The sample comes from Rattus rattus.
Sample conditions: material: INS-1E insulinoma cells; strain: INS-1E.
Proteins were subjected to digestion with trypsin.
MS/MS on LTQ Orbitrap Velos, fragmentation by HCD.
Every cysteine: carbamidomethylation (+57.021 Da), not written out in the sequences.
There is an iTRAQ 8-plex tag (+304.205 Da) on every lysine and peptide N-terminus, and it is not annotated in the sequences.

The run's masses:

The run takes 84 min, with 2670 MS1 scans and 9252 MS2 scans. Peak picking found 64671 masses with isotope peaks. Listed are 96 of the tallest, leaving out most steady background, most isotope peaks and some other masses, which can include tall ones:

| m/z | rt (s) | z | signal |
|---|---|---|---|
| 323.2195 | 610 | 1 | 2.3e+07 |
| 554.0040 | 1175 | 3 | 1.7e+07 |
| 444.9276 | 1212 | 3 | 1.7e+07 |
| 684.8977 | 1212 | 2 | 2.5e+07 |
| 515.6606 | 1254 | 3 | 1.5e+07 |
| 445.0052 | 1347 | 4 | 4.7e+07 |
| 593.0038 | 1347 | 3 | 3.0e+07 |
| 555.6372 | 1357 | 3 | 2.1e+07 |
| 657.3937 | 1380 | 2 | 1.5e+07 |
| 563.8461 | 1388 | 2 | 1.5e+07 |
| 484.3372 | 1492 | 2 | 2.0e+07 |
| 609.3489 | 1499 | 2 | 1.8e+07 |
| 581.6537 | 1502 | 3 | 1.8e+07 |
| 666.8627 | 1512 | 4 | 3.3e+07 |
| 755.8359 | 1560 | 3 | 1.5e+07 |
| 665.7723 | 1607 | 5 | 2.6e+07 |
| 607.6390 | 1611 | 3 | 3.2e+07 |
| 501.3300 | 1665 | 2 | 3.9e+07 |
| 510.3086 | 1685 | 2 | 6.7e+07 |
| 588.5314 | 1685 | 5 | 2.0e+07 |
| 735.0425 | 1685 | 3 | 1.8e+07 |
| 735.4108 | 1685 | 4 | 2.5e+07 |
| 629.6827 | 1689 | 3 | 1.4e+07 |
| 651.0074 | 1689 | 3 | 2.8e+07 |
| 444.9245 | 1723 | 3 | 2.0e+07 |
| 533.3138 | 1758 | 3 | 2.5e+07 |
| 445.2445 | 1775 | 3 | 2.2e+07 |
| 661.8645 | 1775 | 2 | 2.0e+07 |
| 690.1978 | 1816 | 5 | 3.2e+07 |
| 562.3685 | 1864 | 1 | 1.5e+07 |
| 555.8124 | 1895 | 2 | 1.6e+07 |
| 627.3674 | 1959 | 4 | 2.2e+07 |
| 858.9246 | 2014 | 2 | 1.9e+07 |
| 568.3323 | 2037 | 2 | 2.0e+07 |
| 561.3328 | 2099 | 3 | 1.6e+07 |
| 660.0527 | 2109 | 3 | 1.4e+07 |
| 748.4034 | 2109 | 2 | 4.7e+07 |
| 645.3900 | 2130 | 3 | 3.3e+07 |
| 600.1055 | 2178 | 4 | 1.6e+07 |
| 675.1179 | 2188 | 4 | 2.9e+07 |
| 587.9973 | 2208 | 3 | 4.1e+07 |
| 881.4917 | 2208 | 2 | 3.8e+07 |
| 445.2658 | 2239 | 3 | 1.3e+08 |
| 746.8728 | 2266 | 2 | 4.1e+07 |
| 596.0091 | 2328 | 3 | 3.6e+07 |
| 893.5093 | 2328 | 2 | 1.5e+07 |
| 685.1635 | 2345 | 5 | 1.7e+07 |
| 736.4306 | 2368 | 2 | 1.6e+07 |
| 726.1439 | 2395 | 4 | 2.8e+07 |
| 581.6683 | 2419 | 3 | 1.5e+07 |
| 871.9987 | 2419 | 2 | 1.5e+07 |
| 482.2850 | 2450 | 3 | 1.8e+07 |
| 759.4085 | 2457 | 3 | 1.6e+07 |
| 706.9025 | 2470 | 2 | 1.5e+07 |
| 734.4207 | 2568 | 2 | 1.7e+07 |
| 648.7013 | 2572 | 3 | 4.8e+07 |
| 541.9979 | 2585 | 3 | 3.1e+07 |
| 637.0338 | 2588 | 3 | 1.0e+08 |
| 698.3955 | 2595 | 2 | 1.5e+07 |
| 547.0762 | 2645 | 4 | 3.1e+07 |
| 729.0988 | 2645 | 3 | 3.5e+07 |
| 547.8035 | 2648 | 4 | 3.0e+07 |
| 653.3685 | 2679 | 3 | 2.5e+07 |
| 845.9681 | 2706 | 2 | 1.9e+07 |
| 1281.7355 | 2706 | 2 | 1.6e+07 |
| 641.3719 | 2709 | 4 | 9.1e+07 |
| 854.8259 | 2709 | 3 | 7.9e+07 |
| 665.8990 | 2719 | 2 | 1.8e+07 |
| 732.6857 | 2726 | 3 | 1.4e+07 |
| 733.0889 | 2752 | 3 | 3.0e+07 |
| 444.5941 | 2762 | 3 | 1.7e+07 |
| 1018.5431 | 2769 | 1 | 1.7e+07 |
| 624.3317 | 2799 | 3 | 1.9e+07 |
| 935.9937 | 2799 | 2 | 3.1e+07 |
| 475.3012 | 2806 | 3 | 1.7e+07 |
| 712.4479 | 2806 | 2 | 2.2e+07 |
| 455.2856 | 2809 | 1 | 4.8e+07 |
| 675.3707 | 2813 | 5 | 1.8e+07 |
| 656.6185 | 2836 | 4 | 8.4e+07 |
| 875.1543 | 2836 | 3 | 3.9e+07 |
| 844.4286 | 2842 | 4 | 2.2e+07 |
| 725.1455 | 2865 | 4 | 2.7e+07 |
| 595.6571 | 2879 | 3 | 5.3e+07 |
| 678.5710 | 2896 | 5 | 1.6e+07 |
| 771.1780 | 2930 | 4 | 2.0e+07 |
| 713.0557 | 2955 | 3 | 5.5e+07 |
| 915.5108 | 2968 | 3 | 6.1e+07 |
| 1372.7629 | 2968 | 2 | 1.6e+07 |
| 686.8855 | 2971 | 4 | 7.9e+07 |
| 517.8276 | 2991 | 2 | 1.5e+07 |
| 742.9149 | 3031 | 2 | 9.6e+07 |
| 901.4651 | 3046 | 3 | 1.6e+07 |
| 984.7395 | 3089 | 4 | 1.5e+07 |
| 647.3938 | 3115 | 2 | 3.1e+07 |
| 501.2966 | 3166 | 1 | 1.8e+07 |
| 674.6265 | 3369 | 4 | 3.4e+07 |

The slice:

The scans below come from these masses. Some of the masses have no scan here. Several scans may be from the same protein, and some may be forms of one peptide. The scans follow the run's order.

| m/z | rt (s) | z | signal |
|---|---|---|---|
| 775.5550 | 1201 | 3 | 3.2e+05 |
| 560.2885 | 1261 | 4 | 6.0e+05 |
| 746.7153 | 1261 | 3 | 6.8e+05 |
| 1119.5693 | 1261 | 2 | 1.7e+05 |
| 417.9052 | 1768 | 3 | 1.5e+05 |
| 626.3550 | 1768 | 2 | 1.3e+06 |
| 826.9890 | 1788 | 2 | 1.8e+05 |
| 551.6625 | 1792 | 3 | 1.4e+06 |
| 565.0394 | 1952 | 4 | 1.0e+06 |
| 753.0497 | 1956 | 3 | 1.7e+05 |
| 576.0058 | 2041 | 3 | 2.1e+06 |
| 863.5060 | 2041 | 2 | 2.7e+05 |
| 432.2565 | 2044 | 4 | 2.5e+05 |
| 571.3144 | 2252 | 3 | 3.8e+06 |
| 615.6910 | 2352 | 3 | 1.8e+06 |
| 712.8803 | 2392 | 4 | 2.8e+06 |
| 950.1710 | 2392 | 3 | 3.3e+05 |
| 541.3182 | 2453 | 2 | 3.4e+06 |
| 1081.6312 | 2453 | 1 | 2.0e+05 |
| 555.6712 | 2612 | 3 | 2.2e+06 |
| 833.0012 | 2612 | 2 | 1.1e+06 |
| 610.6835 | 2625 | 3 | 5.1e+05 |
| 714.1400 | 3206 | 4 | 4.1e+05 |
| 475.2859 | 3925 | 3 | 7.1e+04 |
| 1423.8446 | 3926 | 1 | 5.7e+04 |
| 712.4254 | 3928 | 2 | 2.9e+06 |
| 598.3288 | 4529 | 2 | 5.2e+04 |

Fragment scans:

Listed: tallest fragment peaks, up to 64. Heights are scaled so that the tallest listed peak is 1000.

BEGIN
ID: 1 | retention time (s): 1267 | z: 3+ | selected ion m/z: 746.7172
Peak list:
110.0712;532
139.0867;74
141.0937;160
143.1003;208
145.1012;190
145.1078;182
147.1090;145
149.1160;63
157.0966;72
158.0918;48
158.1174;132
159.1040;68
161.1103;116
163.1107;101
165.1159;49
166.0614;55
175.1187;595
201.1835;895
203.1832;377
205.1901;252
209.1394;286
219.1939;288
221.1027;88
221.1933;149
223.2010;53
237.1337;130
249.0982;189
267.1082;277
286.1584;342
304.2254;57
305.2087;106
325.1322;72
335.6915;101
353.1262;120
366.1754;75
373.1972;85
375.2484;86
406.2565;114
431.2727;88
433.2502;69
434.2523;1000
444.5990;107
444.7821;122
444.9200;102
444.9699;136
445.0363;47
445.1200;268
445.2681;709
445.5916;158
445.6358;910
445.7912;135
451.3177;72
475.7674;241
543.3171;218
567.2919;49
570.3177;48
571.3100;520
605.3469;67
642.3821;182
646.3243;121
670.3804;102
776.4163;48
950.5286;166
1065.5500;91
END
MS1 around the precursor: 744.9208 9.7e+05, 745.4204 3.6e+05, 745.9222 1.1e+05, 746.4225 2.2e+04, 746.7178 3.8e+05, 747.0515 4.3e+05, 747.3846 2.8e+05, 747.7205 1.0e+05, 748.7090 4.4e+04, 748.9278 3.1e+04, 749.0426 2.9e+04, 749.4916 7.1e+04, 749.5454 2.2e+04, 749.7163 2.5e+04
Top candidate: EHVM(+15.99)NEIDNNKDR (99%)
What each peak is: 434.2523 (b1), 175.1187 (y1), 110.0712 (immonium H), 571.3100 (b2), 286.1584 (b2++), 475.7674 (y5++), 543.3171 (a2), 642.3821 (a3), 950.5286 (y5), 406.2565 (a1), 305.2087 (intact tag), 670.3804 (b3), 335.6915 (b3++), 1065.5500 (y6), 158.0918 (y1-NH3), 776.4163 (int(DNNK))

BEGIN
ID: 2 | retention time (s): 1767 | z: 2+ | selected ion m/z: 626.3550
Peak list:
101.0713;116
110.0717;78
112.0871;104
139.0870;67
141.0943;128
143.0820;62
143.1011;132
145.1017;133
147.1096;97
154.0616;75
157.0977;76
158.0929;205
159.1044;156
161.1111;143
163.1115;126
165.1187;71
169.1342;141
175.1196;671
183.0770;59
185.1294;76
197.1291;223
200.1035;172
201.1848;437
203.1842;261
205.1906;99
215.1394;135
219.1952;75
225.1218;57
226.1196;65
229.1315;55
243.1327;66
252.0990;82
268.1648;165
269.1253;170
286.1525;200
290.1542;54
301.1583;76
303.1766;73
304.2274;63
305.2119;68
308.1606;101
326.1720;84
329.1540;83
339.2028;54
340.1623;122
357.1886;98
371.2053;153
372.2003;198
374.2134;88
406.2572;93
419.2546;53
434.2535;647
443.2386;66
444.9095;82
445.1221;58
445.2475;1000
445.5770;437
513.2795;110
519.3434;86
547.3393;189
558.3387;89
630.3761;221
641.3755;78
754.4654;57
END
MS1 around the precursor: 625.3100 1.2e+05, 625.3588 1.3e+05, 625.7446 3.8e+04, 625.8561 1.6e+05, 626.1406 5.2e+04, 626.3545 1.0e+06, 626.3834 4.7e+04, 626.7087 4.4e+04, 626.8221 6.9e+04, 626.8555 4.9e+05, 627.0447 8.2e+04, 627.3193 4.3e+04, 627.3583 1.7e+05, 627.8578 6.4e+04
Top candidate: EIM(+15.99)IAAQR (99%)
What each peak is: 445.2475 (y4), 175.1196 (y1), 434.2535 (b1), 630.3761 (b3-CH4SO), 158.0929 (y1-NH3), 286.1525 (y2-NH3), 547.3393 (b2), 101.0713 (immonium Q), 112.0871 (immonium R-NH3), 357.1886 (y3-NH3), 406.2572 (a1), 558.3387 (y5), 374.2134 (y3), 519.3434 (a2), 641.3755 (y6-CH4SO), 303.1766 (y2), 305.2119 (intact tag), 754.4654 (y7-CH4SO)

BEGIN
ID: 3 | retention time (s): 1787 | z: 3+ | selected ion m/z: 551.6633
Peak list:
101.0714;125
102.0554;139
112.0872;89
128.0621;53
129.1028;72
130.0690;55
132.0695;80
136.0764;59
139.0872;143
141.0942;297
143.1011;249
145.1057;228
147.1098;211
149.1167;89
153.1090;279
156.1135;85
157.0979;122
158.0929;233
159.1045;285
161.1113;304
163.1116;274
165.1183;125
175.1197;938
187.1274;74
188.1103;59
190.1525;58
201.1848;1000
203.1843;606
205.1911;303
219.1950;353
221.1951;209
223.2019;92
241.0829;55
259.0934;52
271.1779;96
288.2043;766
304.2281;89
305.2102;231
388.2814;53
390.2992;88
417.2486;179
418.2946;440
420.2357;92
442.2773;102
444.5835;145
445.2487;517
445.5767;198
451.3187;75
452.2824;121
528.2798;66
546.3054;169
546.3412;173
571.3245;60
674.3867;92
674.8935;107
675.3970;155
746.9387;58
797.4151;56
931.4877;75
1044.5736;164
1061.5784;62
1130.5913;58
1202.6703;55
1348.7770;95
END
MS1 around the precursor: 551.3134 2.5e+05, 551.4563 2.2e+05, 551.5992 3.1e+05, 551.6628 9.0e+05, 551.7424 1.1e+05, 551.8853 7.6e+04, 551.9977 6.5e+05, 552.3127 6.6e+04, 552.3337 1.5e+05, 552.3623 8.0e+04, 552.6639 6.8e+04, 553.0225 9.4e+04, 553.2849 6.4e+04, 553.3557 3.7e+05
Top candidate: LQEKEELR (99%)
What each peak is: 175.1197 (y1), 288.2043 (y2), 418.2946 (b1), 158.0929 (y1-NH3), 305.2102 (intact tag), 417.2486 (y3), 546.3412 (b2), 546.3054 (y4), 675.3970 (b3), 102.0554 (immonium E), 101.0714 (immonium Q), 674.8935 (b6-NH3++), 271.1779 (y2-NH3), 1348.7770 (b6-NH3), 674.3867 (b6-H2O++), 112.0872 (immonium R-NH3), 390.2992 (a1), 528.2798 (y4-H2O)

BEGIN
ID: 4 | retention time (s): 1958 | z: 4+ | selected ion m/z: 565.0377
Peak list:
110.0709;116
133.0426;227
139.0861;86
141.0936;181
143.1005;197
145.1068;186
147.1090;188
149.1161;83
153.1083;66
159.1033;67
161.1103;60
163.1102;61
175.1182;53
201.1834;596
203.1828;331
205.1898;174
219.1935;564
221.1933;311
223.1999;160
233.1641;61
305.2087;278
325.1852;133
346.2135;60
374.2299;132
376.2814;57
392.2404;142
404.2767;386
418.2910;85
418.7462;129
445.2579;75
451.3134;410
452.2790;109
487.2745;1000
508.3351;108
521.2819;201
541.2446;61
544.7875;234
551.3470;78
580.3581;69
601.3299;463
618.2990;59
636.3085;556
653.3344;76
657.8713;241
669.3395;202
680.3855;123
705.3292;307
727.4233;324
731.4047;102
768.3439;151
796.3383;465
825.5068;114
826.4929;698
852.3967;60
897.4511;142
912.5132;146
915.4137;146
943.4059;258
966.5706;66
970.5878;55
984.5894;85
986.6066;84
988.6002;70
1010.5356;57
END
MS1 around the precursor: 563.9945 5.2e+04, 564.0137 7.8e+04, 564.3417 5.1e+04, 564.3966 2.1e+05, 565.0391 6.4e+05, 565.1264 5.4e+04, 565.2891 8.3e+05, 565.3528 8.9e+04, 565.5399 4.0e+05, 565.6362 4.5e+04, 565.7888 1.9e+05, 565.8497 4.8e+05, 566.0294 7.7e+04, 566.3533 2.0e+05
Top candidate: SEDCFILDHGRDGK (99%)
What each peak is: 487.2745 (y6++), 636.3085 (b3), 796.3383 (b4), 601.3299 (y8++), 451.3134 (y1), 305.2087 (intact tag), 943.4059 (b5), 657.8713 (y9++), 544.7875 (y7++), 133.0426 (immonium C(cam)), 521.2819 (b2), 768.3439 (a4), 915.4137 (a5), 392.2404 (b1), 325.1852 (y6+++), 418.7462 (y5++), 110.0709 (immonium H), 508.3351 (y2), 731.4047 (y10++), 618.2990 (b3-H2O)

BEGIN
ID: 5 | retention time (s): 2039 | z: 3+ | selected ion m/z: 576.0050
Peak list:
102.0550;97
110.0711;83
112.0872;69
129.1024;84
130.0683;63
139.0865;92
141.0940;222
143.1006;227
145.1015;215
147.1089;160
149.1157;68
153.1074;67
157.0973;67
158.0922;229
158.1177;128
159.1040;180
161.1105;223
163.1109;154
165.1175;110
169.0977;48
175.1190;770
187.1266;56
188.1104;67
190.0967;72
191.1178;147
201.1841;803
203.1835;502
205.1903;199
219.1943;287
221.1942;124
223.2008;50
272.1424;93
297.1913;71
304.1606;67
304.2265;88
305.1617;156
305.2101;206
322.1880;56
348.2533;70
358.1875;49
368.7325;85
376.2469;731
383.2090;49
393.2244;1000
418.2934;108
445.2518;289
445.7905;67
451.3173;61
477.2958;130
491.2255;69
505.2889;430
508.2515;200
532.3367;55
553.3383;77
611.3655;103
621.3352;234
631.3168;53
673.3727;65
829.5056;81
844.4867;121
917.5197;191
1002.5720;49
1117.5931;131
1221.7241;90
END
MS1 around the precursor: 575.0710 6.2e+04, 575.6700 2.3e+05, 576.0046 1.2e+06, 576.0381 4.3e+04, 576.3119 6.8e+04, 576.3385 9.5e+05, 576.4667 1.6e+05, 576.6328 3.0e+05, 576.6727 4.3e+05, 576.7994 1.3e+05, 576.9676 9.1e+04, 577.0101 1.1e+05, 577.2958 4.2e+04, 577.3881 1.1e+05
Top candidate: AEPAKIDAFR (99%)
What each peak is: 393.2244 (y3), 175.1190 (y1), 376.2469 (b1), 505.2889 (b2), 621.3352 (y5), 158.0922 (y1-NH3), 305.2101 (intact tag), 508.2515 (y4), 305.1617 (y2-NH3), 477.2958 (a2), 611.3655 (y8++), 102.0550 (immonium E), 1221.7241 (y8), 829.5056 (int(PAKID)), 553.3383 (b5++), 348.2533 (a1), 112.0872 (immonium R-NH3), 491.2255 (y4-NH3), 322.1880 (y2), 169.0977 (int(PA))

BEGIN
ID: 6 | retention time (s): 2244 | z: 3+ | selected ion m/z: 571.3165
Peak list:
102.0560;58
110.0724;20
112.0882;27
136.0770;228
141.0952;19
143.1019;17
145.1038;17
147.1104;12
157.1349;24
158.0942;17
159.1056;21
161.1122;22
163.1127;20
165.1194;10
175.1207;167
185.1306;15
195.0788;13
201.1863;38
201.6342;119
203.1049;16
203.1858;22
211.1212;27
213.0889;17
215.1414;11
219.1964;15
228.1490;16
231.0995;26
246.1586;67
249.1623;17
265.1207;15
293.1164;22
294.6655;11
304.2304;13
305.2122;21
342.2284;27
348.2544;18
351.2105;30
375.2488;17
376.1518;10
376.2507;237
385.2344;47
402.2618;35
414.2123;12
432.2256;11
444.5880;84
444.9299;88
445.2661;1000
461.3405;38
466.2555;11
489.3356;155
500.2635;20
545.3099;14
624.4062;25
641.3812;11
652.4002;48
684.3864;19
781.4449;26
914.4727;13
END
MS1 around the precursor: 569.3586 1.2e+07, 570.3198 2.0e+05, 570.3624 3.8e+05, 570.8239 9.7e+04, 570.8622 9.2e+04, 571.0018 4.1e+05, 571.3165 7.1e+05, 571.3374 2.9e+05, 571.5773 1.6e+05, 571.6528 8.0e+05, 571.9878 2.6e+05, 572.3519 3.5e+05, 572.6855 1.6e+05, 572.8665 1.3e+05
Top candidate: ALYETELADARR (99%)
What each peak is: 376.2507 (b1), 136.0770 (immonium Y), 175.1207 (y1), 489.3356 (b2), 201.6342 (y3++), 102.0560 (immonium E), 652.4002 (b3), 385.2344 (y3-NH3), 461.3405 (a2), 402.2618 (y3), 351.2105 (y6++), 112.0882 (immonium R-NH3), 781.4449 (b4), 624.4062 (a3), 305.2122 (intact tag), 500.2635 (y4-NH3), 684.3864 (y6-NH3), 348.2544 (a1), 158.0942 (y1-NH3), 914.4727 (y8-NH3), 414.2123 (int(ADAR)), 294.6655 (y5++), 466.2555 (y8++)

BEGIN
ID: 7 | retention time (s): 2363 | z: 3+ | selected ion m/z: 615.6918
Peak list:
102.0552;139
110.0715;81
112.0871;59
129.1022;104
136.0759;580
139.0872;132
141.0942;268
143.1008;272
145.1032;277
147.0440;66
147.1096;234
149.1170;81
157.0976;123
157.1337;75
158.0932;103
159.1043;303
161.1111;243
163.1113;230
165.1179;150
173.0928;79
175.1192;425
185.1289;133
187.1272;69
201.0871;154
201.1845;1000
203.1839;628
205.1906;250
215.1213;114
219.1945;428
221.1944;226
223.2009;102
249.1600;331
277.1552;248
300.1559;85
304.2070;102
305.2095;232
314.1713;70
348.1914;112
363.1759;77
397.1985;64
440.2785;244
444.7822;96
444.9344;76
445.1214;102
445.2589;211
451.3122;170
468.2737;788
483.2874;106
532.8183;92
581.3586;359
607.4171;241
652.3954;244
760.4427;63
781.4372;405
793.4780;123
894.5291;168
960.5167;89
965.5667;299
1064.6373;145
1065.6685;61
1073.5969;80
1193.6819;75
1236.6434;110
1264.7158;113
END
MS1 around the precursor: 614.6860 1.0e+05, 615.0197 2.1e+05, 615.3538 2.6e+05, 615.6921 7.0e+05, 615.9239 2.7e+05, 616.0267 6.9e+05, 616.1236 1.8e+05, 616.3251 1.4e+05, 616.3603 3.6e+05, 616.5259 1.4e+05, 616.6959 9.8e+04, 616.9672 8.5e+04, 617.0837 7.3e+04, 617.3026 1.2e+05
Top candidate: YLAEVATGEKR (99%)
What each peak is: 468.2737 (b1), 136.0759 (immonium Y), 175.1192 (y1), 781.4372 (b4), 581.3586 (b2), 965.5667 (y6), 652.3954 (b3), 440.2785 (a1), 607.4171 (y2), 305.2095 (intact tag), 894.5291 (y5), 1064.6373 (y7), 102.0552 (immonium E), 793.4780 (y4), 1264.7158 (y9), 483.2874 (y6++), 158.0932 (y1-NH3), 532.8183 (y7++), 300.1559 (int(AEV)), 1193.6819 (y8), 314.1713 (int(LAE)), 112.0871 (immonium R-NH3)

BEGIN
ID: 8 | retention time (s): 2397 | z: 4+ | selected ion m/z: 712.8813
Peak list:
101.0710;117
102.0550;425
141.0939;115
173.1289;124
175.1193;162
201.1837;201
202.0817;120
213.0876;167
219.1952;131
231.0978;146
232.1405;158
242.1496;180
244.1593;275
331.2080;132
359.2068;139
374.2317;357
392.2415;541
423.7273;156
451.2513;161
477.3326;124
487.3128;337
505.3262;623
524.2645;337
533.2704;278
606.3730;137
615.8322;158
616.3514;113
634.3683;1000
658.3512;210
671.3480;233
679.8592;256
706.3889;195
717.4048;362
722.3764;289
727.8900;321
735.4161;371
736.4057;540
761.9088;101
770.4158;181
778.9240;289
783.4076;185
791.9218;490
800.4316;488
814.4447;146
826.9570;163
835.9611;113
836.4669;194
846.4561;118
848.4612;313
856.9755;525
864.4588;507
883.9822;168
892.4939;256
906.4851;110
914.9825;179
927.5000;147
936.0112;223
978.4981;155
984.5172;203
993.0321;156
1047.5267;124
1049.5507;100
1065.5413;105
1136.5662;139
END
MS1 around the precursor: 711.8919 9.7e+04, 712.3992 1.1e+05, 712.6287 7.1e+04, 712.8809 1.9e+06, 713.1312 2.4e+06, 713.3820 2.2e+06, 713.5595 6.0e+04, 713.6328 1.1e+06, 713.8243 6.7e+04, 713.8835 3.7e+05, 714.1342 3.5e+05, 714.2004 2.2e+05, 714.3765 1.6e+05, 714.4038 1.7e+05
Top candidate: SLETENSALQLQVTEREEVRGR (99%)
What each peak is: 634.3683 (b3), 505.3262 (b2), 392.2415 (b1), 736.4057 (y12++), 856.9755 (y14++), 864.4588 (b5), 791.9218 (y13-NH3++), 800.4316 (y13++), 102.0550 (immonium E), 735.4161 (b4), 717.4048 (b4-H2O), 487.3128 (y4), 727.8900 (y12-NH3++), 848.4612 (y14-NH3++), 244.1593 (y4++), 892.4939 (y15++), 679.8592 (y11++), 671.3480 (y11-NH3++), 936.0112 (y16++), 984.5172 (y17-NH3++), 836.4669 (a5), 242.1496 (int(LQ)), 883.9822 (y15-NH3++), 213.0876 (int(ET-H2O)), 175.1193 (y1), 451.2513 (y7++), 615.8322 (y10++), 232.1405 (y2), 993.0321 (y17++), 978.4981 (b6), 927.5000 (y16-NH3++), 231.0978 (int(ET)), 1136.5662 (b8), 606.3730 (a3), 1047.5267 (b7-H2O), 477.3326 (a2), 202.0817 (int(NS)), 846.4561 (b5-H2O), 101.0710 (immonium Q), 616.3514 (y5), 1065.5413 (b7)

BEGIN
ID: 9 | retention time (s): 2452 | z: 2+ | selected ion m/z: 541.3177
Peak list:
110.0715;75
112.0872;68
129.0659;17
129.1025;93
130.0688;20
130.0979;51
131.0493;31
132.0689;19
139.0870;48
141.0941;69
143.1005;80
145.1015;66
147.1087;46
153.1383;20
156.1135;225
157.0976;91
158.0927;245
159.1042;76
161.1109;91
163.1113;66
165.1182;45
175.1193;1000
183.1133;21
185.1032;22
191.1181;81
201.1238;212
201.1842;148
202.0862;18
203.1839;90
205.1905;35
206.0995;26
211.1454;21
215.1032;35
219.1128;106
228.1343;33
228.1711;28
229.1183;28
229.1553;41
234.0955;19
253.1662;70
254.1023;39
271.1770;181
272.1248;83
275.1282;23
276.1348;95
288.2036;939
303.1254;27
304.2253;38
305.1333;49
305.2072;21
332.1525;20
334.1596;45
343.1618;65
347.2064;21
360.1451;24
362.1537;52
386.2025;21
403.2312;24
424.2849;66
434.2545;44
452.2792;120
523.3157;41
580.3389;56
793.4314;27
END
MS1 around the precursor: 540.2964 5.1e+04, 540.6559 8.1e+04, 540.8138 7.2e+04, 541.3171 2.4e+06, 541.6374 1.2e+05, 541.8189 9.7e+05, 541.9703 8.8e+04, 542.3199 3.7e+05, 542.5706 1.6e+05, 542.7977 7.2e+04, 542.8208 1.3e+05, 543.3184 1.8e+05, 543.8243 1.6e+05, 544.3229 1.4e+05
Top candidate: FAGVDIR (85%)
What each peak is: 175.1193 (y1), 288.2036 (y2), 158.0927 (y1-NH3), 201.1238 (int(DI-CO)), 271.1770 (y2-NH3), 452.2792 (b1), 129.1025 (int(GV-CO)), 157.0976 (int(GV)), 272.1248 (int(GVD)), 112.0872 (immonium R-NH3), 424.2849 (a1), 343.1618 (int(AGVD)), 580.3389 (b3), 523.3157 (b2), 215.1032 (int(VD)), 228.1343 (int(AGV)), 229.1183 (int(DI)), 403.2312 (y3), 305.2072 (intact tag), 386.2025 (y3-NH3), 129.0659 (int(AG))

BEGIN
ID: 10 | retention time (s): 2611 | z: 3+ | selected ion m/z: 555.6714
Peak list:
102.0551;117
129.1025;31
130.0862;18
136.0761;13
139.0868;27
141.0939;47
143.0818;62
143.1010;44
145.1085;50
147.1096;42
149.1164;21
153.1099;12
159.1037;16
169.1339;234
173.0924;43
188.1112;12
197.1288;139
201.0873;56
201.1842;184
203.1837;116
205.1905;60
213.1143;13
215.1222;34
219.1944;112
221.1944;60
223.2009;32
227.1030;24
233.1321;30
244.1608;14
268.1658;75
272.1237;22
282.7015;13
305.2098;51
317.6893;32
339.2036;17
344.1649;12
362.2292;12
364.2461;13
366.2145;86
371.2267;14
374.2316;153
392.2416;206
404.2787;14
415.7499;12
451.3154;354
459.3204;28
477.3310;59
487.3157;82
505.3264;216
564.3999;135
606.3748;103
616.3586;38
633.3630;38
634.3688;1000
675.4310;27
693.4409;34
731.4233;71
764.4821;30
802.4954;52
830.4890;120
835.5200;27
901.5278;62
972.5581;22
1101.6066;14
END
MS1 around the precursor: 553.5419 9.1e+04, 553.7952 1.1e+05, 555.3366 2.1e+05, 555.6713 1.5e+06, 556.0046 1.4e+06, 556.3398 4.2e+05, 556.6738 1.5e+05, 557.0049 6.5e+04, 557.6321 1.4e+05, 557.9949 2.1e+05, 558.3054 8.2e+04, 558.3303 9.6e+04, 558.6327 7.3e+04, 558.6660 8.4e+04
Top candidate: SLEPVAAELK (99%)
What each peak is: 634.3688 (b3), 451.3154 (y1), 169.1339 (int(PV-CO)), 505.3264 (b2), 392.2416 (b1), 374.2316 (y4-NH3++), 197.1288 (int(PV)), 564.3999 (y2), 830.4890 (b5), 102.0551 (immonium E), 606.3748 (a3), 487.3157 (b2-H2O), 268.1658 (int(PVA)), 731.4233 (b4), 143.0818 (int(AA)), 901.5278 (b6), 477.3310 (a2), 201.0873 (int(AE)), 802.4954 (a5), 305.2098 (intact tag), 173.0924 (int(AE-CO)), 616.3586 (b3-H2O), 693.4409 (y3), 764.4821 (y4), 675.4310 (y3-H2O), 835.5200 (y5), 227.1030 (int(EP)), 272.1237 (int(AAE)), 972.5581 (b7), 339.2036 (int(PVAA)), 1101.6066 (b8), 364.2461 (a1), 282.7015 (y2++)

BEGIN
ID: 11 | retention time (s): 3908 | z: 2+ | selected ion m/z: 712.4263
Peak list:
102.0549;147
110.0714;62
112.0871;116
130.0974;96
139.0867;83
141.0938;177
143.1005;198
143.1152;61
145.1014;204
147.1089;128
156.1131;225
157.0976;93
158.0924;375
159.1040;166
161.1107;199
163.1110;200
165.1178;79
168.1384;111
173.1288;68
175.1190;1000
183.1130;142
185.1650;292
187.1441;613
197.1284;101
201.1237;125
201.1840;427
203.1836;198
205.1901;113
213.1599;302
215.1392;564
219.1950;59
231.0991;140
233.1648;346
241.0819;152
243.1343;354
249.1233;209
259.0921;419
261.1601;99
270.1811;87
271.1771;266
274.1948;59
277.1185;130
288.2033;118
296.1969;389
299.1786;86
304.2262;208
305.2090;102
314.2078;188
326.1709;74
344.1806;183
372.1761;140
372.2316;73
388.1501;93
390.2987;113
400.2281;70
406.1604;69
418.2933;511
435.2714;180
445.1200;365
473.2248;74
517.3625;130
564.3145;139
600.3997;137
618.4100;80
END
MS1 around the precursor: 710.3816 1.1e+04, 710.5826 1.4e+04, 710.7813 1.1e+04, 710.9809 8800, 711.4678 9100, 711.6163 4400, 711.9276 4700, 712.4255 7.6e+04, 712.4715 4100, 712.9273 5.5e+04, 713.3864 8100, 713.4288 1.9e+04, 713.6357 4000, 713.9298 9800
Top candidate: LVTLEEFLR (99%)
What each peak is: 175.1190 (y1), 418.2933 (b1), 296.1969 (int(VTL-H2O)), 158.0924 (y1-NH3), 271.1771 (y2-NH3), 314.2078 (int(VTL)), 344.1806 (int(TLE)), 435.2714 (y3), 102.0549 (immonium E), 372.1761 (int(LEE)), 564.3145 (y4), 600.3997 (b3-H2O), 517.3625 (b2), 288.2033 (y2), 112.0871 (immonium R-NH3), 390.2987 (a1), 305.2090 (intact tag), 388.1501 (int(EEF-H2O)), 618.4100 (b3), 473.2248 (int(TLEE)), 326.1709 (int(TLE-H2O)), 406.1604 (int(EEF))

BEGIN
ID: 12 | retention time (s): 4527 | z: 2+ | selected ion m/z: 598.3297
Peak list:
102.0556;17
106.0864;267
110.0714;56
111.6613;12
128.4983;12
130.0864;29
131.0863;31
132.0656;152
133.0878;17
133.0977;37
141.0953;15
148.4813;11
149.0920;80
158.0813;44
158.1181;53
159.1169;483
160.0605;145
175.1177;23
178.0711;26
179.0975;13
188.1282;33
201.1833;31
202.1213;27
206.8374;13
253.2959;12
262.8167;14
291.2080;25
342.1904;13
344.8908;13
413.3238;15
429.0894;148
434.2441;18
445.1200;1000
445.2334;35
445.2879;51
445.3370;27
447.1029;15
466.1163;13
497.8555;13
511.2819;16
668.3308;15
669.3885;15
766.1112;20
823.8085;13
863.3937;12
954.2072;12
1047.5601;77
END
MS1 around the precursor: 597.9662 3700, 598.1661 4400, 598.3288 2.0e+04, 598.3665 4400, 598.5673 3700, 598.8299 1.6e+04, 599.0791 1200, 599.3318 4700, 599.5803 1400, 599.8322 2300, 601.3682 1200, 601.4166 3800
Top candidate: unassigned

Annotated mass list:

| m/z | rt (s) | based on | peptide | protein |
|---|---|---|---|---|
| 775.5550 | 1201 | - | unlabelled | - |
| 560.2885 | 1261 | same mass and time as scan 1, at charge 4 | EHVM(+15.99)NEIDNNKDR | Nucb2 |
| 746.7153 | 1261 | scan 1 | EHVM(+15.99)NEIDNNKDR | Nucb2 |
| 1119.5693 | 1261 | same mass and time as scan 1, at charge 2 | EHVM(+15.99)NEIDNNKDR | Nucb2 |
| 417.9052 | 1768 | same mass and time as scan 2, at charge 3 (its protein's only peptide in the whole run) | EIM(+15.99)IAAQR | Cox5b (rests on one peptide) |
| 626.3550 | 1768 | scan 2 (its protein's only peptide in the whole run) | EIM(+15.99)IAAQR | Cox5b (rests on one peptide) |
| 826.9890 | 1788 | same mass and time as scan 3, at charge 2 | LQEKEELR | Lmnb1 |
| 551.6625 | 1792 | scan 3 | LQEKEELR | Lmnb1 |
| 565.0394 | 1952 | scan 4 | SEDCFILDHGRDGK | Gsn |
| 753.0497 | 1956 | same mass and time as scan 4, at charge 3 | SEDCFILDHGRDGK | Gsn |
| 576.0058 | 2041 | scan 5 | AEPAKIDAFR | Pgk1 |
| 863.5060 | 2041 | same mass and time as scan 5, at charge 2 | AEPAKIDAFR | Pgk1 |
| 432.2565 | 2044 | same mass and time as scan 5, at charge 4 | AEPAKIDAFR | Pgk1 |
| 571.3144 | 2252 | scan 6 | ALYETELADARR | Lmnb1 |
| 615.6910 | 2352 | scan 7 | YLAEVATGEKR | Ywhag |
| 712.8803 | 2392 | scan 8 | SLETENSALQLQVTEREEVRGR | Lmnb1 |
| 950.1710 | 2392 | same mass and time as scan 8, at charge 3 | SLETENSALQLQVTEREEVRGR | Lmnb1 |
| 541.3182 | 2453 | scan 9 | FAGVDIR | Rps16 |
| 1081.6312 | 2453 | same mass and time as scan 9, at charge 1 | FAGVDIR | Rps16 |
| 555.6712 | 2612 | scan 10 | SLEPVAAELK | Pgk1 |
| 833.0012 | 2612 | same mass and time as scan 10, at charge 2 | SLEPVAAELK | Pgk1 |
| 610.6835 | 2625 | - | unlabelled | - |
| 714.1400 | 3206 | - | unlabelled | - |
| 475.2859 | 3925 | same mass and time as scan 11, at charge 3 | LVTLEEFLR | Nucb2 |
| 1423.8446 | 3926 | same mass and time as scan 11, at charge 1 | LVTLEEFLR | Nucb2 |
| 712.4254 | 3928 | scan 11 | LVTLEEFLR | Nucb2 |
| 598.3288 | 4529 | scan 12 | unlabelled | - |

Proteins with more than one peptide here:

- Scans 1 and 11: 2 peptides of Nucleobindin-2 (Nucb2, Q9JI85, Rattus norvegicus). These scans cover residues 299-320 of its 420 residues.
- Scans 3, 6 and 8: 3 peptides of Lamin-B1 (Lmnb1, P70615, Rattus norvegicus). These scans cover residues 30-37, 52-73 and 80-91 of its 587 residues.
- Scans 5 and 10: 2 peptides of Phosphoglycerate kinase 1 (Pgk1, P16617, Rattus norvegicus). These scans cover residues 77-86 and 142-151 of its 417 residues.